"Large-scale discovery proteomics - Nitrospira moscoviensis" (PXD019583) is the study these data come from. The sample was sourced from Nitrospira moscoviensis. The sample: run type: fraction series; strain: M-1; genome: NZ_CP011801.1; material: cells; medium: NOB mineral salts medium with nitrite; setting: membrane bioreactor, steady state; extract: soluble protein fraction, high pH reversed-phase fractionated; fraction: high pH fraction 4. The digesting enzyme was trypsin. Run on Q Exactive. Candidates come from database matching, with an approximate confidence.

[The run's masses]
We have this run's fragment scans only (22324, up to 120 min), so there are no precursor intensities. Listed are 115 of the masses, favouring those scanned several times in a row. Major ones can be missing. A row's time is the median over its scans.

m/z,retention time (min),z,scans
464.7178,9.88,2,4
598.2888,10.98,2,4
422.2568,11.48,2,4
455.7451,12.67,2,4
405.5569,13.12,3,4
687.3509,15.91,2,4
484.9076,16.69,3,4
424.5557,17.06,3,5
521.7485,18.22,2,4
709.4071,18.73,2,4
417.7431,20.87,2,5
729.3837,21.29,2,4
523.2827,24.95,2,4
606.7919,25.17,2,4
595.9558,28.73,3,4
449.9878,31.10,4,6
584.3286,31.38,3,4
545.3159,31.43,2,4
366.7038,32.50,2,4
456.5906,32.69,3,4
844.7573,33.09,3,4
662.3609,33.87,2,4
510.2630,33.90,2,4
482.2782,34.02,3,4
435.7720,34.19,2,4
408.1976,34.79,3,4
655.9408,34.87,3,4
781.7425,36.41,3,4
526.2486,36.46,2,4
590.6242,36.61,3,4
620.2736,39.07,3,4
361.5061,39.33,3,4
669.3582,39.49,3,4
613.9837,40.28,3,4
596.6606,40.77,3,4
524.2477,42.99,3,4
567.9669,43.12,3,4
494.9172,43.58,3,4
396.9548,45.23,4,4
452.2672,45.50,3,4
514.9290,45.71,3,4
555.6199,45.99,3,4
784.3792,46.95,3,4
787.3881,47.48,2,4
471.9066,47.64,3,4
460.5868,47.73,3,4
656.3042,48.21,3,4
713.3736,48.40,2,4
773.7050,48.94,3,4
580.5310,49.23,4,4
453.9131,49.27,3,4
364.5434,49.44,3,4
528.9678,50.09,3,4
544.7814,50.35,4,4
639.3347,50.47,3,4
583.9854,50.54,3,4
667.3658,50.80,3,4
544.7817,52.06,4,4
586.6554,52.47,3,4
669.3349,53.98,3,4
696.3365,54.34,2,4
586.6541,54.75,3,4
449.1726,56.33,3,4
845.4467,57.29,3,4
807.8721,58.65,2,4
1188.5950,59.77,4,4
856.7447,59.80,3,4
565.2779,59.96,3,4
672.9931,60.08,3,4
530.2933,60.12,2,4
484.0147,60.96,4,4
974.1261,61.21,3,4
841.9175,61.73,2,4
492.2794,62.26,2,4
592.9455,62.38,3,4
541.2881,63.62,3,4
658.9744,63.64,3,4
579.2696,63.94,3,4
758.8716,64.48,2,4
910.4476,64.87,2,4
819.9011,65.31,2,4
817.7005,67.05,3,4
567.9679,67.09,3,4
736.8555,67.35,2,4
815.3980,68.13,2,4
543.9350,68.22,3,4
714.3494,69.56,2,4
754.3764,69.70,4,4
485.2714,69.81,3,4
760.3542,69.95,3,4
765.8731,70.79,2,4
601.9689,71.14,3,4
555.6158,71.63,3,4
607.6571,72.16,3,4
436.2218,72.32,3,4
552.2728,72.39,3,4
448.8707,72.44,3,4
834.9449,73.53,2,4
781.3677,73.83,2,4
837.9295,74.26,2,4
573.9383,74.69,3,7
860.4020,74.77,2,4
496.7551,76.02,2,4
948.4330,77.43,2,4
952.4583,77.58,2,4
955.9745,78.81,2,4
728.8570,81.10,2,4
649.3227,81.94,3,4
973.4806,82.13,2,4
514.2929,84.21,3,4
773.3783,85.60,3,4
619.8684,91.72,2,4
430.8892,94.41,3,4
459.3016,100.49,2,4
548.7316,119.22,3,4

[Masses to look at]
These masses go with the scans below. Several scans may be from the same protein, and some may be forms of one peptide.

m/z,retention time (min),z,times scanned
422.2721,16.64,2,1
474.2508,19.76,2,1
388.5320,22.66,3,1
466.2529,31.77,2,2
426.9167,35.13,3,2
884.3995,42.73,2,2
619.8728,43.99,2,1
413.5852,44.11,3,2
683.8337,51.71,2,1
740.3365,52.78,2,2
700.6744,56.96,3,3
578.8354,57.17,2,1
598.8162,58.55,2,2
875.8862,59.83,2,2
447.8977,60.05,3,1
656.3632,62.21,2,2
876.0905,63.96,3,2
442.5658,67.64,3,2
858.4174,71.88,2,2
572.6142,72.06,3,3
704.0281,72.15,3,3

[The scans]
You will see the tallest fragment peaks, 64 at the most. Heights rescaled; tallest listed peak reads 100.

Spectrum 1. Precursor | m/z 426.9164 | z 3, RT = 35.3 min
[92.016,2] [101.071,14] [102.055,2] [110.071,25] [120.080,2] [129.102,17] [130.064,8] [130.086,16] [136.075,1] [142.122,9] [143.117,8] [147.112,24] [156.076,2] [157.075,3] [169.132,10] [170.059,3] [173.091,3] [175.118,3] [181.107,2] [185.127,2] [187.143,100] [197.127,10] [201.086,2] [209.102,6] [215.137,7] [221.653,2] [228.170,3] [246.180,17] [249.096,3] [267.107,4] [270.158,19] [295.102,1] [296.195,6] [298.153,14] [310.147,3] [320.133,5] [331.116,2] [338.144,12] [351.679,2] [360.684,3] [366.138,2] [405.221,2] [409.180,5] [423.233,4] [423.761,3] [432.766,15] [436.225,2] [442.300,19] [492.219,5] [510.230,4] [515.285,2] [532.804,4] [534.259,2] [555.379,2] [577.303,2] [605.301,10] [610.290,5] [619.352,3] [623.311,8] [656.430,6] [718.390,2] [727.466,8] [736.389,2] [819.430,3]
Match: TIAEHATIPVVK, 99%
Fragment assignments: 187.14 [a2+], 110.07 [H immonium], 147.11 [y1+], 442.30 [y4+], 129.10 [y1-H2O+], 246.18 [y2+], 130.09 [y1-NH3+], 432.77 [y8++], 338.14 [internal AEH], 197.13 [b2-H2O+], 605.30 [b6-H2O+], 727.47 [y7+], 623.31 [b6+], 215.14 [b2+], 209.10 [internal HA], 296.20 [internal PVV], 656.43 [y6+], 320.13 [internal AEH-H2O], 409.18 [internal AEHA], 267.11 [internal EH], 532.80 [y10++], 423.23 [internal HATI], 173.09 [internal AT], 423.76 [y8-H2O++], 310.15 [internal HAT], 249.10 [internal EH-H2O], 819.43 [b8-H2O+], 228.17 [y2-H2O+], 102.06 [E immonium], 181.11 [internal HA-CO], 221.65 [y4++], 201.09 [internal AE], 534.26 [b5-H2O+], 185.13 [internal IA], 555.38 [y5+]

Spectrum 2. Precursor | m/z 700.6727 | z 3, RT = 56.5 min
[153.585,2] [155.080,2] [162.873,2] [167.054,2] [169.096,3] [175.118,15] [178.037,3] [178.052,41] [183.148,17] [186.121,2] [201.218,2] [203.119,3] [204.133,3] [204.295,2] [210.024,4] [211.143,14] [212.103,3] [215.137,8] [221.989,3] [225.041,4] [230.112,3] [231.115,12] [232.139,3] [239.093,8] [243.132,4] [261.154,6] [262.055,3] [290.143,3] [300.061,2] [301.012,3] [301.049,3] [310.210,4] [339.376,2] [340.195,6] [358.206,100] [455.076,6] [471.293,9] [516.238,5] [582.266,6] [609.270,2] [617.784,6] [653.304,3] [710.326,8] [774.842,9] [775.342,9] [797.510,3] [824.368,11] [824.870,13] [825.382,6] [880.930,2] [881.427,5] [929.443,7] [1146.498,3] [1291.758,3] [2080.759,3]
Match: IEPLVENAAPFC[+57.0215]SRPEDR, 99%
Fragment assignments: 175.12 [y1+], 824.87 [y14++ M+1], 824.37 [y14++], 775.34 [y13++ M+1], 774.84 [y13++], 710.33 [y12++], 215.14 [a2+], 929.44 [y16++], 582.27 [y9++], 617.78 [y10++], 881.43 [y15++ M+1], 516.24 [y4+], 243.13 [b2+], 310.21 [internal PLV], 653.30 [y11++], 290.14 [y2+], 1146.50 [y9-NH3+], 880.93 [y15++], 609.27 [y10-NH3++]

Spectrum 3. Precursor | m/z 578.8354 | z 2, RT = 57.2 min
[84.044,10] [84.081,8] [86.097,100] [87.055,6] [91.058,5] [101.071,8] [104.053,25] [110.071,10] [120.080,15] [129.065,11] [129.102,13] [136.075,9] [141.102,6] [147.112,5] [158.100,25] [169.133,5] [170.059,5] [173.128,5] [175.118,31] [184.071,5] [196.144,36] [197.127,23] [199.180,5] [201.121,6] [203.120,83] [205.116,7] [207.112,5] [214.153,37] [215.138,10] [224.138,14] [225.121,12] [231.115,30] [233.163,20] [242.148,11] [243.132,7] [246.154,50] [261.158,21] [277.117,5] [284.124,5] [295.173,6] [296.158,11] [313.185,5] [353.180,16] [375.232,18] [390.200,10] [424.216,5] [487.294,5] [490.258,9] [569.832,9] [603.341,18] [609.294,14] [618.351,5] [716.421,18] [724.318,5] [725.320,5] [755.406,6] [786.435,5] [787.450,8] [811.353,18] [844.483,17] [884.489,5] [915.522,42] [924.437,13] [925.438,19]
Match: QIAGAILDTVR, 99%
Fragment assignments: 86.10 [L/I immonium], 915.52 [y9+], 214.15 [a2+], 175.12 [y1+], 603.34 [y5+], 716.42 [y6+], 375.23 [y3+], 844.48 [y8+], 353.18 [b4-NH3+], 224.14 [b2-H2O+], 225.12 [b2-NH3+], 242.15 [b2+], 296.16 [b3-NH3+], 84.04 [Q-NH3 immonium], 490.26 [y4+], 569.83 [precursor-H2O++], 101.07 [a1+], 295.17 [b3-H2O+], 424.22 [b5-NH3+], 313.19 [b3+]
Likely also present: MVISDFTDAR (2+, m/z 577.78): 231.12 [b2+], 246.15 [y2+], 609.29 [y5+], 724.32 [y6+], 811.35 [y7+], 924.44 [y8+]

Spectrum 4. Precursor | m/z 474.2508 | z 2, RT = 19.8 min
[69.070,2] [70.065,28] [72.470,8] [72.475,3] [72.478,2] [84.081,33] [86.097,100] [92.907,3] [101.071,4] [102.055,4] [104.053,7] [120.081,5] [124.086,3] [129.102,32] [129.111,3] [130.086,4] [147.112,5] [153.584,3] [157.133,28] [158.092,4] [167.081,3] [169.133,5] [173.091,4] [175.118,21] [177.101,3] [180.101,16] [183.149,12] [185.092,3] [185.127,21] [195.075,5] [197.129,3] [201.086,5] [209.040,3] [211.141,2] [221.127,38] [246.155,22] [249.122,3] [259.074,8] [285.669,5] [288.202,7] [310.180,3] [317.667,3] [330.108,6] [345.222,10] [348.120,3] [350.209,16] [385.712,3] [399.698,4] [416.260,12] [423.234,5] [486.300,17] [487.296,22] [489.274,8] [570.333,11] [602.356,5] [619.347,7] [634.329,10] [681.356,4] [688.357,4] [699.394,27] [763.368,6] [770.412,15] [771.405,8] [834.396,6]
Match: IAEM[+15.9949]AAGIR, 99%
Fragment assignments: 86.10 [L/I immonium], 157.13 [a2+], 487.30 [y5+], 185.13 [b2+], 175.12 [y1+], 770.41 [y8-CH4SO+], 416.26 [y4+], 570.33 [y6-CH4SO+], 345.22 [y3+], 634.33 [y6+], 288.20 [y2+], 104.05 [M immonium], 763.37 [y7+], 330.11 [internal AEM[+15.9949]-H2O], 285.67 [y6-CH4SO++], 102.06 [E immonium], 158.09 [y1-NH3+], 317.67 [y6++], 348.12 [internal AEM[+15.9949]]

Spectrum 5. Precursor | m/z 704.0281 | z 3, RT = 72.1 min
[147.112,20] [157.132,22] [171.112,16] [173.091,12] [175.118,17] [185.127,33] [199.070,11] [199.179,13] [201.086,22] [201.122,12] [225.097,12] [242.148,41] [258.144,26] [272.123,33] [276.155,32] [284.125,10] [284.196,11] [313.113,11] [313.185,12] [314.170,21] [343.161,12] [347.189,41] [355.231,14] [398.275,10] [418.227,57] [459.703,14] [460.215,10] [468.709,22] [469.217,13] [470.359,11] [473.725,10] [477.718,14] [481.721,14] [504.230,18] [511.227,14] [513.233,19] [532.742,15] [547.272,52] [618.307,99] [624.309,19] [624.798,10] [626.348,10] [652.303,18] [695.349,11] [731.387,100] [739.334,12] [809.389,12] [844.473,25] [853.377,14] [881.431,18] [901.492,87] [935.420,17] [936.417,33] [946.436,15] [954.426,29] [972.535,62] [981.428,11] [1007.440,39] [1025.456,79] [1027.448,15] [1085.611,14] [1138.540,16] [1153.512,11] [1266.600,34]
Match: GGSEAIHSNTAIAGILAEAAEK, 99%
Fragment assignments: 731.39 [y7+], 618.31 [y6+], 901.49 [y9+], 1025.46 [b11+], 972.54 [y10+], 418.23 [y4+], 547.27 [y5+], 347.19 [y3+], 242.15 [internal IAG], 1007.44 [b11-H2O+], 1266.60 [b14+], 936.42 [b10-H2O+], 185.13 [internal AI], 272.12 [internal AEA], 276.16 [y2+], 954.43 [b10+], 258.14 [y2-H2O+], 844.47 [y8+], 201.09 [internal EA], 468.71 [b10-H2O++], 157.13 [internal AI-CO], 314.17 [internal EAI], 147.11 [y1+], 624.31 [a7+], 513.23 [b11++], 504.23 [b11-H2O++], 652.30 [b7+], 1138.54 [b12+], 171.11 [internal GI], 355.23 [internal IAGI], 1085.61 [y11+], 477.72 [b10++], 853.38 [b9+], 343.16 [internal AEAA], 313.19 [internal AIAG], 225.10 [internal HS], 739.33 [b8+], 173.09 [internal TA], 284.20 [internal GIL], 313.11 [b4-H2O+], 624.80 [b14-H2O++]

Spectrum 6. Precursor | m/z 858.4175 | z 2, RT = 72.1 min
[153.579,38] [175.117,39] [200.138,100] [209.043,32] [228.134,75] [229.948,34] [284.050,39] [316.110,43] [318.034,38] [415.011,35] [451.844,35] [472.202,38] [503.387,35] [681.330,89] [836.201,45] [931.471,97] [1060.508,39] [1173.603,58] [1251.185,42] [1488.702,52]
Match: NIDEALEHIAQYGSR, 99%
Fragment assignments: 200.14 [a2+], 931.47 [y8+], 681.33 [y6+], 228.13 [b2+], 1173.60 [y10+], 1488.70 [y13+], 316.11 [internal DEA], 1060.51 [y9+], 175.12 [y1+], 472.20 [b4+]

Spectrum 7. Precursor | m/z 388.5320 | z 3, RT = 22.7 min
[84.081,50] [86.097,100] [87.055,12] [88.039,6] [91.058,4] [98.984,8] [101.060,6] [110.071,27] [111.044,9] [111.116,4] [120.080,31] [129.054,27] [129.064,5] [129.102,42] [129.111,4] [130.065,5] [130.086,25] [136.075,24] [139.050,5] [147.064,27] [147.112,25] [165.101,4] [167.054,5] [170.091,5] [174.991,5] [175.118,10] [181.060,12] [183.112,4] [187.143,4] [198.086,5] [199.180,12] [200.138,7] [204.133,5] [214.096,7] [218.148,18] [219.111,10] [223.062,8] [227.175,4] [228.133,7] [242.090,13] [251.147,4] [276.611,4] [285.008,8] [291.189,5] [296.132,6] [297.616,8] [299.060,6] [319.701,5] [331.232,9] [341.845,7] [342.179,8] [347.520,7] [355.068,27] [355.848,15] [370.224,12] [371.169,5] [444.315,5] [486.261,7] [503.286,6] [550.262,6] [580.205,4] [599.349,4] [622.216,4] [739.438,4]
Match: NM[+15.9949]YTGHILAK, 99%
Fragment assignments: 86.10 [L/I immonium], 84.08 [K-NH3 immonium], 129.10 [y1-H2O+], 110.07 [H immonium], 130.09 [y1-NH3+], 147.11 [y1+], 136.08 [Y immonium], 218.15 [y2+], 87.06 [a1+], 370.22 [y7++], 331.23 [y3+], 200.14 [y2-H2O+], 296.13 [internal TGH], 444.32 [y4+], 291.19 [y5++], 319.70 [y6++], 198.09 [b2-CH4SO+], 739.44 [y7+]

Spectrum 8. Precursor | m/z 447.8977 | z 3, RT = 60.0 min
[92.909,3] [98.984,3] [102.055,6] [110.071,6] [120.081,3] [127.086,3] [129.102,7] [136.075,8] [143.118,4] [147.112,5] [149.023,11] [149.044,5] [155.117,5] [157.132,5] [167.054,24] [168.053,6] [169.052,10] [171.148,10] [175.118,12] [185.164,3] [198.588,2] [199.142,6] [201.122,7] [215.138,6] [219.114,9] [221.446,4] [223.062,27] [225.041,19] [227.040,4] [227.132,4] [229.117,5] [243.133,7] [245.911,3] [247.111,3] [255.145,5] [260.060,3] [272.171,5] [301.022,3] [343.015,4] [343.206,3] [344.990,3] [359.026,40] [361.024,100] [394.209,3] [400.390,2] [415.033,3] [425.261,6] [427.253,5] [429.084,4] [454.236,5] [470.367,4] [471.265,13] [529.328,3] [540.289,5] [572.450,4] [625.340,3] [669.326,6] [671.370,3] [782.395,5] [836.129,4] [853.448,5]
Match: M[+15.9949]VLEAIEDHLR, 90%
Fragment assignments: 175.12 [y1+], 219.11 [a2+], 110.07 [H immonium], 102.06 [E immonium], 669.33 [y5+], 425.26 [y3+], 540.29 [y4+], 853.45 [y7+], 247.11 [b2+]

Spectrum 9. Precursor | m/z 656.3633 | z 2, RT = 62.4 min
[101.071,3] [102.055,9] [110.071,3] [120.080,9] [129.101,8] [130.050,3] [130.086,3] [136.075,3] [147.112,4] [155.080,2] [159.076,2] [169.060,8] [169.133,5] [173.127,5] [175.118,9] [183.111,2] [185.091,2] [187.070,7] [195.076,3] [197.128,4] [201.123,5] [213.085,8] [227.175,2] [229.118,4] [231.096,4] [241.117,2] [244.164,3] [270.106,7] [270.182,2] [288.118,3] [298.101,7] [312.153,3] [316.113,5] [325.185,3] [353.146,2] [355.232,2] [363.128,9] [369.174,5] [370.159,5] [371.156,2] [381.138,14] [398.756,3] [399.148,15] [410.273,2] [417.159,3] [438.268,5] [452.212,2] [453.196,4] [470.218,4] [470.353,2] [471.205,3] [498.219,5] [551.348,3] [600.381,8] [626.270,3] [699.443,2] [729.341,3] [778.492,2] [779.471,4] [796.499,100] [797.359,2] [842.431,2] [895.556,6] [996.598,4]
Match: EGETVPVGALLAR, 99%
Fragment assignments: 796.50 [y8+], 399.15 [b4-H2O+], 175.12 [y1+], 102.06 [a1+], 600.38 [y6+], 213.09 [internal ET-H2O], 169.06 [b2-H2O+], 187.07 [b2+], 298.10 [b3-H2O+], 895.56 [y9+], 169.13 [internal VP-CO], 173.13 [internal TV-CO], 438.27 [internal PVGAL], 316.11 [b3+], 201.12 [internal TV], 498.22 [b5-H2O+], 231.10 [internal ET], 197.13 [internal VP], 996.60 [y10+], 779.47 [y8-NH3+], 288.12 [a3+], 417.16 [b4+], 398.76 [y8++], 325.19 [internal PVGA], 551.35 [internal PVGALL], 355.23 [internal GALL], 227.18 [internal LL], 183.11 [internal TV-H2O], 159.08 [a2+], 699.44 [y7+]

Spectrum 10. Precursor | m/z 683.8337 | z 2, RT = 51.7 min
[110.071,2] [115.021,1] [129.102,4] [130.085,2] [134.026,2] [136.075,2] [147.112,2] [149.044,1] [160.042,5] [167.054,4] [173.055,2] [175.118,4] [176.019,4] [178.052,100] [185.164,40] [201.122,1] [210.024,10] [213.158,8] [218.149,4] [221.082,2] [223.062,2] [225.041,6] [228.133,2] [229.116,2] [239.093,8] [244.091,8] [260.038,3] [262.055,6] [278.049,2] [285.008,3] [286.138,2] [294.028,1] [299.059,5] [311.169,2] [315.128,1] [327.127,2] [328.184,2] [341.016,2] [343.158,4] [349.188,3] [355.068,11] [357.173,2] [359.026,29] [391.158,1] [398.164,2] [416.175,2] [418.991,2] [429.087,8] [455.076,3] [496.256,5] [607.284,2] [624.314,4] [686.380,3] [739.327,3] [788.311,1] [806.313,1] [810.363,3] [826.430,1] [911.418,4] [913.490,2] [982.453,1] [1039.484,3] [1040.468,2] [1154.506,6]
Match: VIDGATADQFMAK, 99%
Fragment assignments: 185.16 [a2+], 244.09 [internal DGA], 213.16 [b2+], 1154.51 [y11+], 496.26 [y4+], 911.42 [y8+], 218.15 [y2+], 129.10 [y1-H2O+], 624.31 [y5+], 1039.48 [y10+], 349.19 [y3+], 147.11 [y1+], 286.14 [internal IDG], 416.18 [internal TADQ], 607.28 [y5-NH3+], 357.17 [internal IDGA], 130.09 [y1-NH3+], 328.18 [b3+], 982.45 [y9+], 201.12 [y2-NH3+], 315.13 [internal ADQ], 391.16 [internal DQF]

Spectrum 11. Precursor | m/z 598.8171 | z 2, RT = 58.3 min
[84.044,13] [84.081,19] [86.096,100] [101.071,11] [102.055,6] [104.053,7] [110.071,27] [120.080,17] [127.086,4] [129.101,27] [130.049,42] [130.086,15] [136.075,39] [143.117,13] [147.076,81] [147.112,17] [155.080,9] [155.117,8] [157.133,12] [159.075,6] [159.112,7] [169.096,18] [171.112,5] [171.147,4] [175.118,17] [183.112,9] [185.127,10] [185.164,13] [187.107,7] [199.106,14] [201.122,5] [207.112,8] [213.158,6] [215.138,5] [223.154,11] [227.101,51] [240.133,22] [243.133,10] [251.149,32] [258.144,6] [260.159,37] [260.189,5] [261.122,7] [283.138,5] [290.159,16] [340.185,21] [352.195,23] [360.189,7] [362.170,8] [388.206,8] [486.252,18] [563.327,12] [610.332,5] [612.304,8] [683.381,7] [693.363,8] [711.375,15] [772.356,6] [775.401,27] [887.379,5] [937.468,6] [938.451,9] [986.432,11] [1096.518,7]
Match: HLTPYVPELQ, 99%
Fragment assignments: 86.10 [L/I immonium], 147.08 [y1+], 227.10 [internal PE], 130.05 [y1-NH3+], 136.08 [Y immonium], 260.16 [y2+], 251.15 [b2+], 110.07 [H immonium], 352.20 [b3+], 340.19 [internal PEL], 486.25 [y4+], 711.38 [b6+], 199.11 [internal TP], 84.04 [E-H2O immonium], 101.07 [Q immonium], 223.15 [a2+], 243.13 [y2-NH3+], 612.30 [b5+], 693.36 [b6-H2O+], 362.17 [internal TPY], 261.12 [internal PY], 683.38 [a6+], 360.19 [internal PYV], 937.47 [b8+], 102.06 [E immonium], 171.11 [internal TP-CO], 215.14 [internal LT]

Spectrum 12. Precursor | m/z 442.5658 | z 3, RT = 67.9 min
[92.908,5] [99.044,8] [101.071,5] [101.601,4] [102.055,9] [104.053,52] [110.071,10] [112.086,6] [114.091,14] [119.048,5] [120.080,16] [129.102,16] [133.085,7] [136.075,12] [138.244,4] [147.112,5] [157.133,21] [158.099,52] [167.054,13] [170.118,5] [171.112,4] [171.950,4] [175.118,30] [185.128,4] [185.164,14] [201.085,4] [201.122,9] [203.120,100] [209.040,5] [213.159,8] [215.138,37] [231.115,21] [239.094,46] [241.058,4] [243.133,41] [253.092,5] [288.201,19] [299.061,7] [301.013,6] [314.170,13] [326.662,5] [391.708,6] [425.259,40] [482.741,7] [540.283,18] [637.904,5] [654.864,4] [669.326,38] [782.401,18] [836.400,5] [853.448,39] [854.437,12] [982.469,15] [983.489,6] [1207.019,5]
Relative to scan 8, this peptide measures about 16.00 Da lighter. The peaks in common include scan 8's y1+, y3+, y4+, y5+ and y7+. Shifted by that mass: that scan's b2+ to 231.12.
Match: MVLEAIEDHLR, 99%
Fragment assignments: 203.12 [a2+], 104.05 [M immonium], 243.13 [internal LE], 425.26 [y3+], 853.45 [y7+], 669.33 [y5+], 215.14 [internal LE-CO], 175.12 [y1+], 231.12 [b2+], 157.13 [internal AI-CO], 288.20 [y2+], 782.40 [y6+], 540.28 [y4+], 185.16 [internal VL-CO], 314.17 [internal LEA], 110.07 [H immonium], 102.06 [E immonium], 213.16 [internal VL], 482.74 [y8-H2O++], 391.71 [y6++], 112.09 [R-NH3 immonium], 253.09 [internal DH], 185.13 [internal AI], 201.09 [internal EA]

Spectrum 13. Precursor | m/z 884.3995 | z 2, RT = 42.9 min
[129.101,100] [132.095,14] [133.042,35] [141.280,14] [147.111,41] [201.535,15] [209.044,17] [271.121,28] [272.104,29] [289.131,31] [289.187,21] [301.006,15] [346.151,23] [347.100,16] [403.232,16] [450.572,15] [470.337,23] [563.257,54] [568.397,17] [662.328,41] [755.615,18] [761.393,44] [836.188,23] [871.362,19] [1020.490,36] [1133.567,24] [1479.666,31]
Match: C[+57.0215]KGC[+57.0215]ELC[+57.0215]VVVC[+57.0215]NAAK, 99%
Fragment assignments: 129.10 [y1-H2O+], 563.26 [y5+], 761.39 [y7+], 147.11 [y1+], 662.33 [y6+], 1020.49 [y9+], 133.04 [a1+], 289.13 [b2+], 1479.67 [y13+], 272.10 [b2-NH3+], 271.12 [b2-H2O+], 1133.57 [y10+], 346.15 [b3+], 289.19 [y3+], 347.10 [internal GC[+57.0215]E], 403.23 [y4+]

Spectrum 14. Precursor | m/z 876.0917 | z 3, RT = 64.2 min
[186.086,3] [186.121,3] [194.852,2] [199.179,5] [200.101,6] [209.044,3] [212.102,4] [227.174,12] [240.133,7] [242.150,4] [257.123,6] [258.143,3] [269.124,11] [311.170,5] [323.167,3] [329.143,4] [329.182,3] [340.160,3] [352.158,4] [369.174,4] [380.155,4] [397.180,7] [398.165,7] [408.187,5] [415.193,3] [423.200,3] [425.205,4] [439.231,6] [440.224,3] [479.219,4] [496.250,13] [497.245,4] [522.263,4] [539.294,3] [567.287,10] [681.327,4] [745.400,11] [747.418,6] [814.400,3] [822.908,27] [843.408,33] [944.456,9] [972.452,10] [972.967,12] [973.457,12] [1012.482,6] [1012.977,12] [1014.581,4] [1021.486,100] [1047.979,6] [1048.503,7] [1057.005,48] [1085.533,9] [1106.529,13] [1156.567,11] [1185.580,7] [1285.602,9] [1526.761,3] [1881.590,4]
Match: GAQGTVAPGGGEPSMGEEIRPLTQMR, 90%
Fragment assignments: 1021.49 [y19++], 1057.01 [y20++], 822.91 [y14++], 1106.53 [y21++], 496.25 [b6-H2O+], 972.97 [y18++], 1012.98 [y19-NH3++], 269.12 [internal PGGG], 745.40 [y6+], 567.29 [b7-H2O+], 944.46 [y17++], 1185.58 [y23++], 1048.50 [y20-NH3++], 397.18 [b5-H2O+], 240.13 [internal GTV-H2O], 398.17 [b5-NH3+], 1012.48 [y19-H2O++], 1047.98 [y20-H2O++], 200.10 [internal AQ], 257.12 [b3+], 212.10 [internal PGG], 1014.58 [y8+], 814.40 [y14-NH3++], 258.14 [internal GTV], 329.18 [internal GTVA], 415.19 [b5+], 186.09 [internal QG]
Likely also present: ILLQEALEPEAAHYR (2+, m/z 876.96): 227.17 [b2+], 843.41 [y7+], 972.45 [y8+], 1085.53 [y9+], 1156.57 [y10+], 1285.60 [y11+]

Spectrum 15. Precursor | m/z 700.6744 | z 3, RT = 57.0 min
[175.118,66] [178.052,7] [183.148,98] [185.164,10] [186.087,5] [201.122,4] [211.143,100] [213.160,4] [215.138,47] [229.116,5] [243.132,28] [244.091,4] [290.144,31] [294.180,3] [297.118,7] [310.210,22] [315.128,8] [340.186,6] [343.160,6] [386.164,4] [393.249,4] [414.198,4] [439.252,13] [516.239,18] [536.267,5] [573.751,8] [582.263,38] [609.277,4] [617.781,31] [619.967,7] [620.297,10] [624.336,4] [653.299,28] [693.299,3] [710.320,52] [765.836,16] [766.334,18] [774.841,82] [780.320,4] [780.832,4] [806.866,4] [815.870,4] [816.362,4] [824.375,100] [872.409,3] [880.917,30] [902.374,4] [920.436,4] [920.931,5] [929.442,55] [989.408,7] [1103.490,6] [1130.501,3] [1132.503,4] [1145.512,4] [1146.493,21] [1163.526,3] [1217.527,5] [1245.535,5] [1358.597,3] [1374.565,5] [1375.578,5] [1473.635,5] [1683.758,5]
The same precursor as scan 2 and at about the same time. Recurring here: scan 2's y9++, y10++, y11++, y12++, y13++, y14++, y15++ and y16++.
Match: IEPLVENAAPFC[+57.0215]SRPEDR, 99%
Fragment assignments: 824.38 [y14++], 211.14 [internal PL], 183.15 [internal PL-CO], 774.84 [y13++], 175.12 [y1+], 929.44 [y16++], 710.32 [y12++], 215.14 [a2+], 582.26 [y9++], 617.78 [y10++], 290.14 [y2+], 880.92 [y15++], 653.30 [y11++], 243.13 [b2+], 310.21 [internal PLV], 1146.49 [y9-NH3+], 766.33 [y13-NH3++], 516.24 [y4+], 765.84 [y13-H2O++], 439.25 [internal EPLV], 185.16 [internal LV-CO], 620.30 [y16+++ M+1], 573.75 [y9-NH3++], 315.13 [internal ENA], 619.97 [y16+++], 297.12 [internal ENA-H2O], 340.19 [b3+], 343.16 [internal VEN], 229.12 [internal VE], 920.93 [y16-NH3++], 1217.53 [y10-NH3+], 186.09 [internal NA], 902.37 [y7-NH3+], 920.44 [y16-H2O++], 386.16 [internal ENAA], 1145.51 [y9-H2O+], 244.09 [internal EN], 201.12 [internal VE-CO], 213.16 [internal LV], 414.20 [internal VENA], 815.87 [y14-NH3++], 1163.53 [y9+], 872.41 [y15-NH3++]

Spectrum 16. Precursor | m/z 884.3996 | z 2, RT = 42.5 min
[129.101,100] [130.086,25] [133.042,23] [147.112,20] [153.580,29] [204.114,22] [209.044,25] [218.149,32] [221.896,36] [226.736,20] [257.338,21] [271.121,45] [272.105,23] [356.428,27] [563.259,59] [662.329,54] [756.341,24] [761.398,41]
Same precursor as scan 13 and at about the same time. The peaks in common include scan 13's y1+, y5+, y6+ and y7+.
Match: C[+57.0215]KGC[+57.0215]ELC[+57.0215]VVVC[+57.0215]NAAK, 90%
Fragment assignments: 129.10 [y1-H2O+], 563.26 [y5+], 662.33 [y6+], 271.12 [b2-H2O+], 761.40 [y7+], 218.15 [y2+], 130.09 [y1-NH3+], 133.04 [a1+], 272.11 [b2-NH3+], 147.11 [y1+]

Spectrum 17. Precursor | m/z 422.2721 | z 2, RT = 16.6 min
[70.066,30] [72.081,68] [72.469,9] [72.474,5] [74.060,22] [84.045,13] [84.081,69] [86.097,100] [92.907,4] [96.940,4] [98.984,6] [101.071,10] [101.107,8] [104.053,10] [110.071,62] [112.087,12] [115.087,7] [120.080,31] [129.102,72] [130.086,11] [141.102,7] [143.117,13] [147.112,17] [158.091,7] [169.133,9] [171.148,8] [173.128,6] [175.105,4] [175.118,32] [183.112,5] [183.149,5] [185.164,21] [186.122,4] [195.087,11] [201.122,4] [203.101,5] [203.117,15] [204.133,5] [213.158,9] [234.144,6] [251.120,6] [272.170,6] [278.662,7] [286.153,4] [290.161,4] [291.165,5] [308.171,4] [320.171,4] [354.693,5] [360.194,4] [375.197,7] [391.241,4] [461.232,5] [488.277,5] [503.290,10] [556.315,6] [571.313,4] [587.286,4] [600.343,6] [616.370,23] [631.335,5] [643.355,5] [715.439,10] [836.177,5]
Match: KVLSIAGR, 98%
Fragment assignments: 86.10 [L/I immonium], 84.08 [K-NH3 immonium], 72.08 [V immonium], 175.12 [y1+], 616.37 [y6+], 112.09 [R-NH3 immonium], 715.44 [y7+], 503.29 [y5+], 101.11 [a1+], 158.09 [y1-NH3+], 286.15 [y3-NH3+]

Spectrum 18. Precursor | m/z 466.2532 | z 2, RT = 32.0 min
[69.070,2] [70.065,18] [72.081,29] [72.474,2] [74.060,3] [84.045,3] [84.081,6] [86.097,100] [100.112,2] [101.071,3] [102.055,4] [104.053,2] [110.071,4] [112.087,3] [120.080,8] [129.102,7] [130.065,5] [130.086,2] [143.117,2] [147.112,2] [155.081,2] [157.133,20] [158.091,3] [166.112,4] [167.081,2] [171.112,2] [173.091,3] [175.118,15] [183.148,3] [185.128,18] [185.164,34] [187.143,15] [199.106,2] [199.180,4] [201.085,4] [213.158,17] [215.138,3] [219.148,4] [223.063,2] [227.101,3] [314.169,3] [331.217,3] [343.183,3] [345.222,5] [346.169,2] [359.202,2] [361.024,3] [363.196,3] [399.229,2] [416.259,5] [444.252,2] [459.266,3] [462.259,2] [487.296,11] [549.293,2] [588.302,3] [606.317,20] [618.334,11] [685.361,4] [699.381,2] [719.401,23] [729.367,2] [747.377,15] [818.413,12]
Against scan 4, this peptide measures about 16.00 Da lighter. Shared peaks include scan 4's b2+, y1+, y3+, y4+ and y5+. Shifted by that mass: scan 4's y6+ to 618.33, y7+ to 747.38.
Match: IAEMAAGIR, 99%
Fragment assignments: 86.10 [L/I immonium], 157.13 [a2+], 185.13 [b2+], 747.38 [y7+], 175.12 [y1+], 818.41 [y8+], 487.30 [y5+], 618.33 [y6+], 416.26 [y4+], 345.22 [y3+], 201.09 [internal AE], 102.06 [E immonium], 314.17 [b3+], 158.09 [y1-NH3+], 112.09 [R-NH3 immonium], 173.09 [internal AE-CO], 84.05 [E-H2O immonium], 729.37 [y7-H2O+], 143.12 [internal GI-CO], 399.23 [y4-NH3+], 104.05 [M immonium], 171.11 [internal GI]
Likely also present: VLLGSVSTR (2+, m/z 466.28): 213.16 [b2+], 363.20 [y3+], 549.29 [y5+], 606.32 [y6+], 719.40 [y7+]

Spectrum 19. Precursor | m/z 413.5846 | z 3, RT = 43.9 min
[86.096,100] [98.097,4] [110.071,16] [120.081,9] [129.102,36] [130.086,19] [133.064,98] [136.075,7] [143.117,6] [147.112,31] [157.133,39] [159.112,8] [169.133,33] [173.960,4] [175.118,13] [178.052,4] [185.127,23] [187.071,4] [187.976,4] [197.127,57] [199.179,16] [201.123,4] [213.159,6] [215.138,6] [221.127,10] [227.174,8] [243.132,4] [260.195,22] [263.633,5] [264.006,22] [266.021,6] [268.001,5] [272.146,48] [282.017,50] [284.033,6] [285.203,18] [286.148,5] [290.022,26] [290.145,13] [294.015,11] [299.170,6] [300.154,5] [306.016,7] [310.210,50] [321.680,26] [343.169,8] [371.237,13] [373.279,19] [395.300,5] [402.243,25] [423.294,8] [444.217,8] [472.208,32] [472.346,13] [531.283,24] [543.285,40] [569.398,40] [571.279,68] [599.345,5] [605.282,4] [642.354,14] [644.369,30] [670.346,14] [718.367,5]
Match: ADREVVPVLLK, 99%
Fragment assignments: 86.10 [L/I immonium], 571.28 [b5+], 310.21 [internal PVL], 569.40 [y5+], 543.29 [a5+], 129.10 [y1-H2O+], 472.21 [b4+], 147.11 [y1+], 260.20 [y2+], 373.28 [y3+], 130.09 [y1-NH3+], 285.20 [y5++], 642.35 [a6+], 670.35 [b6+], 472.35 [y4+], 423.29 [internal PVLL], 343.17 [b3+], 444.22 [a4+], 187.07 [b2+]

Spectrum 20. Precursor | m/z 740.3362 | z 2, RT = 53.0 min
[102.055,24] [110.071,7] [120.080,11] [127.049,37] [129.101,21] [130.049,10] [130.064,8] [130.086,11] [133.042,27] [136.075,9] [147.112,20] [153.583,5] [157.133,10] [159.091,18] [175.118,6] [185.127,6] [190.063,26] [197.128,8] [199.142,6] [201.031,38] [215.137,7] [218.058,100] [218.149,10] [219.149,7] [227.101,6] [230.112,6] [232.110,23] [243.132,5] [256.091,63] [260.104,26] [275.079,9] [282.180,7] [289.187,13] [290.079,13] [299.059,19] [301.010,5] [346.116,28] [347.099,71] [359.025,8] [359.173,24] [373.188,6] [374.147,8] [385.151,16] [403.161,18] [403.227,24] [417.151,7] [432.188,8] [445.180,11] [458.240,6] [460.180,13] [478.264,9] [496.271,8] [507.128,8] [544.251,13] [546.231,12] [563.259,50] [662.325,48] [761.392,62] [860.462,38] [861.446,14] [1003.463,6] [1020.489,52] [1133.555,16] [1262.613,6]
Against scan 13, the neutral mass is about 288.13 Da lighter. The peaks in common include scan 13's y1+, y3+, y4+, y5+, y6+, y7+ and y9+.
Match: GC[+57.0215]ELC[+57.0215]VVVC[+57.0215]NAAK, 99%
Fragment assignments: 218.06 [b2+], 347.10 [b3+], 761.39 [y7+], 1020.49 [y9+], 563.26 [y5+], 662.33 [y6+], 860.46 [y8+], 346.12 [internal C[+57.0215]NA], 133.04 [C(cam) immonium], 190.06 [a2+], 260.10 [internal C[+57.0215]V], 359.17 [internal C[+57.0215]VV], 403.23 [y4+], 102.06 [E immonium], 232.11 [internal C[+57.0215]V-CO], 129.10 [y1-H2O+], 147.11 [y1+], 403.16 [internal C[+57.0215]EL], 385.15 [internal C[+57.0215]EL-H2O], 290.08 [internal C[+57.0215]E], 460.18 [b4+], 289.19 [y3+], 546.23 [y5-NH3+], 130.09 [y1-NH3+], 445.18 [internal VC[+57.0215]NA], 218.15 [y2+], 275.08 [internal C[+57.0215]N], 374.15 [internal VC[+57.0215]N], 432.19 [a4+], 417.15 [internal C[+57.0215]NAA], 215.14 [internal EL-CO], 373.19 [internal LC[+57.0215]V], 1262.61 [y11+], 1003.46 [y9-NH3+], 458.24 [internal C[+57.0215]VVV], 199.14 [internal VV], 243.13 [internal EL]

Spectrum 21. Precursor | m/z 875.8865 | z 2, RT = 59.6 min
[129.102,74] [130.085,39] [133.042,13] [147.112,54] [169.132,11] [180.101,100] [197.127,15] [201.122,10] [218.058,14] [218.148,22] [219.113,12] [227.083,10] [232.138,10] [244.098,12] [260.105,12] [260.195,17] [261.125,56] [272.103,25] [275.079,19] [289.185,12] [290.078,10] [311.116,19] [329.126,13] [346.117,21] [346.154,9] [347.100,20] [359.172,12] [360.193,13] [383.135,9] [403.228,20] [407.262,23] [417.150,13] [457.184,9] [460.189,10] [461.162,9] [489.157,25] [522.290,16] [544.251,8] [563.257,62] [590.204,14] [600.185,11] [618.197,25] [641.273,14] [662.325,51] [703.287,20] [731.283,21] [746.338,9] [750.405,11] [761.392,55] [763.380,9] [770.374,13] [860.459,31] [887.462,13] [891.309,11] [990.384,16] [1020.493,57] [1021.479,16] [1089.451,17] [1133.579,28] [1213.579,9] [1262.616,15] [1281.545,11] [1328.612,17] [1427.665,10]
Against scan 13, the neutral mass is about 17.03 Da lighter. The peaks in common include scan 13's y1+, y3+, y4+, y5+, y6+, y7+, y9+ and y10+. Moved by the same mass: scan 13's b2+ to 272.10, b3+ to 329.13.
Match: C[+39.9949]KGC[+57.0215]ELC[+57.0215]VVVC[+57.0215]NAAK, 75% or something else, 25%
Fragment assignments: 129.10 [y1-H2O+], 563.26 [y5+], 1020.49 [y9+], 761.39 [y7+], 147.11 [y1+], 662.33 [y6+], 130.09 [y1-NH3+], 860.46 [y8+], 1133.58 [y10+], 489.16 [b4+], 618.20 [b5+], 272.10 [b2+], 218.15 [y2+], 731.28 [b6+], 346.12 [internal C[+57.0215]NA], 703.29 [a6+], 403.23 [y4+], 347.10 [internal GC[+57.0215]E], 275.08 [internal C[+57.0215]N], 311.12 [b3-H2O+], 1089.45 [b9+], 990.38 [b8+], 1262.62 [y11+], 218.06 [internal GC[+57.0215]], 590.20 [a5+], 329.13 [b3+], 133.04 [C(cam) immonium], 417.15 [internal C[+57.0215]NAA], 289.19 [y3+], 359.17 [internal C[+57.0215]VV], 260.11 [internal C[+57.0215]V], 600.19 [b5-H2O+], 891.31 [b7+], 290.08 [internal C[+57.0215]E], 201.12 [y2-NH3+], 346.15 [internal KGC[+57.0215]], 461.16 [a4+]

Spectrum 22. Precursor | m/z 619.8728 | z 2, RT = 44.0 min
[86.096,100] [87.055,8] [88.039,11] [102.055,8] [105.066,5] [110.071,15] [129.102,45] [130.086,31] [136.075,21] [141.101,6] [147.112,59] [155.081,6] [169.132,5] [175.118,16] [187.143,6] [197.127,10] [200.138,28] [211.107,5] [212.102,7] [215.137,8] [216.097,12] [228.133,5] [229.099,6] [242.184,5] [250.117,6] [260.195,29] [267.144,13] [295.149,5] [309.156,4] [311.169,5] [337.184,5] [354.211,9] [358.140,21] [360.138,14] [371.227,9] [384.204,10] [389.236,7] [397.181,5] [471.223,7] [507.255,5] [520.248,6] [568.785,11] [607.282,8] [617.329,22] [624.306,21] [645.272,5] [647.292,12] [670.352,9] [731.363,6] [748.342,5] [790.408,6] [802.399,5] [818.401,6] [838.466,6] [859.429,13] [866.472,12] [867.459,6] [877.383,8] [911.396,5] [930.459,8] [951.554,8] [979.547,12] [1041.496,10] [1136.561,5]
Same neutral mass as scan 19, in a different charge state and at about the same time. Shared peaks include that scan's b6+, y1+ and y2+.
Match: ADREVVPVLLK, 99%
Fragment assignments: 86.10 [L/I immonium], 147.11 [y1+], 129.10 [y1-H2O+], 130.09 [y1-NH3+], 260.20 [y2+], 866.47 [b8+], 979.55 [b9+], 88.04 [D immonium], 384.20 [b7++], 670.35 [b6+], 951.55 [a9+], 102.06 [E immonium], 242.18 [y2-H2O+]

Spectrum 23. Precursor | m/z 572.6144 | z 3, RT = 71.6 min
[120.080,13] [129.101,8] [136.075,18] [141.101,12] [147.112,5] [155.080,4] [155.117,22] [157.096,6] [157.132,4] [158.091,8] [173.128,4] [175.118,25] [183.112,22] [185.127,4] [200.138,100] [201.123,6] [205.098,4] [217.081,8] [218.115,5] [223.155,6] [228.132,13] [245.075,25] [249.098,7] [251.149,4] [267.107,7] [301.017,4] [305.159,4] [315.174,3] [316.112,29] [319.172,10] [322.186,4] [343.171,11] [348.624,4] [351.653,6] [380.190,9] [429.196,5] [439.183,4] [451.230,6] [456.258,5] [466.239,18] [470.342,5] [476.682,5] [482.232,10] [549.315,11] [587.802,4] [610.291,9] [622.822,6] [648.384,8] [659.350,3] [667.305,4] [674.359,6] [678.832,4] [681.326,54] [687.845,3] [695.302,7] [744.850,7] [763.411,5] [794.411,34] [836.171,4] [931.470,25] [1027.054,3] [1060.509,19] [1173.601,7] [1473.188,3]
The same neutral mass as scan 6, at another charge and at about the same time. The peaks in common include scan 6's b2+, y1+, y6+, y8+, y9+ and y10+.
Match: NIDEALEHIAQYGSR, 99%
Fragment assignments: 200.14 [a2+], 681.33 [y6+], 794.41 [y7+], 316.11 [internal DEA], 931.47 [y8+], 245.08 [internal DE], 175.12 [y1+], 1060.51 [y9+], 136.08 [Y immonium], 466.24 [y8++], 228.13 [b2+], 319.17 [y3+], 482.23 [y4+], 610.29 [y5+], 380.19 [internal LEH], 158.09 [y1-NH3+], 217.08 [internal DE-CO], 744.85 [y13++], 249.10 [internal EH-H2O], 267.11 [internal EH], 1173.60 [y10+], 223.16 [internal HI-CO], 451.23 [internal ALEH], 622.82 [y11++], 429.20 [internal IDEA], 251.15 [internal HI], 678.83 [y12-NH3++], 157.13 [internal AL-CO], 322.19 [internal HIA], 185.13 [internal AL]

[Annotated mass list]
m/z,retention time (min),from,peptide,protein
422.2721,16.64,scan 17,KVLSIAGR,DUF262 domain-containing protein (A0A0K2GFJ8)
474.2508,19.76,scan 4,IAEM[+15.9949]AAGIR,proA
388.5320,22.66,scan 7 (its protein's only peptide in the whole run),NM[+15.9949]YTGHILAK,Putative SAM-dependent methyltransferase (A0A0K2GGA7) (rests on one peptide)
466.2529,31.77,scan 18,IAEMAAGIR,proA
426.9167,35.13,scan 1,TIAEHATIPVVK,proA
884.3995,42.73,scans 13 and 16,C[+57.0215]KGC[+57.0215]ELC[+57.0215]VVVC[+57.0215]NAAK,porE
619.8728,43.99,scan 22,ADREVVPVLLK,proA
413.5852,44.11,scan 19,ADREVVPVLLK,proA
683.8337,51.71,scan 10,VIDGATADQFMAK,Dihydrolipoamide acetyltransferase component of pyruvate dehydrogenase complex (A0A0K2G6E4)
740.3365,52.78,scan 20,GC[+57.0215]ELC[+57.0215]VVVC[+57.0215]NAAK,porE
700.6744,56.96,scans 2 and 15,IEPLVENAAPFC[+57.0215]SRPEDR,DUF262 domain-containing protein (A0A0K2GFJ8)
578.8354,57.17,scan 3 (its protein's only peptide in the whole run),QIAGAILDTVR,ilvE (rests on one peptide)
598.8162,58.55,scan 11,HLTPYVPELQ,Putative Phosphotransferase (A0A0K2GHM3)
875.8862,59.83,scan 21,C[+39.9949]KGC[+57.0215]ELC[+57.0215]VVVC[+57.0215]NAAK (uncertain),"porE, if the peptide is right"
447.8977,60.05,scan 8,M[+15.9949]VLEAIEDHLR,DUF262 domain-containing protein (A0A0K2GFJ8)
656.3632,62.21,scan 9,EGETVPVGALLAR,Dihydrolipoamide acetyltransferase component of pyruvate dehydrogenase complex (A0A0K2G6E4)
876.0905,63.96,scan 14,GAQGTVAPGGGEPSMGEEIRPLTQMR,Dihydrolipoamide acetyltransferase component of pyruvate dehydrogenase complex (A0A0K2G6E4)
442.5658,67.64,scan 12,MVLEAIEDHLR,DUF262 domain-containing protein (A0A0K2GFJ8)
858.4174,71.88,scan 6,NIDEALEHIAQYGSR,proA
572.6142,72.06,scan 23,NIDEALEHIAQYGSR,proA
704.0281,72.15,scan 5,GGSEAIHSNTAIAGILAEAAEK,proA

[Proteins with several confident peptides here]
- Scans 1, 4, 5, 6, 18, 19, 22 and 23: 5 peptides of Gamma-glutamyl phosphate reductase (proA, A0A0K2GFW8). These scans cover residues 97-105, 168-189, 203-213, 232-243 and 345-359 of its 437 residues.
- Scans 2, 8, 12, 15 and 17: 3 peptides of DUF262 domain-containing protein (NITMOv2_3340, A0A0K2GFJ8). These scans cover residues 115-132, 473-483 and 575-582 of its 731 residues.
- Scans 9, 10 and 14: 3 peptides of Dihydrolipoamide acetyltransferase component of pyruvate dehydrogenase complex (NITMOv2_0058, A0A0K2G6E4). These scans cover residues 87-99, 170-195 and 378-390 of its 404 residues.
- Scans 13, 16 and 20: 2 peptides of Pyruvate:ferredoxin oxidoreductase epsilon subunit (porE, A0A0K2G8E5). These scans cover residues 47-61 of its 92 residues. Scan 21 may belong here too.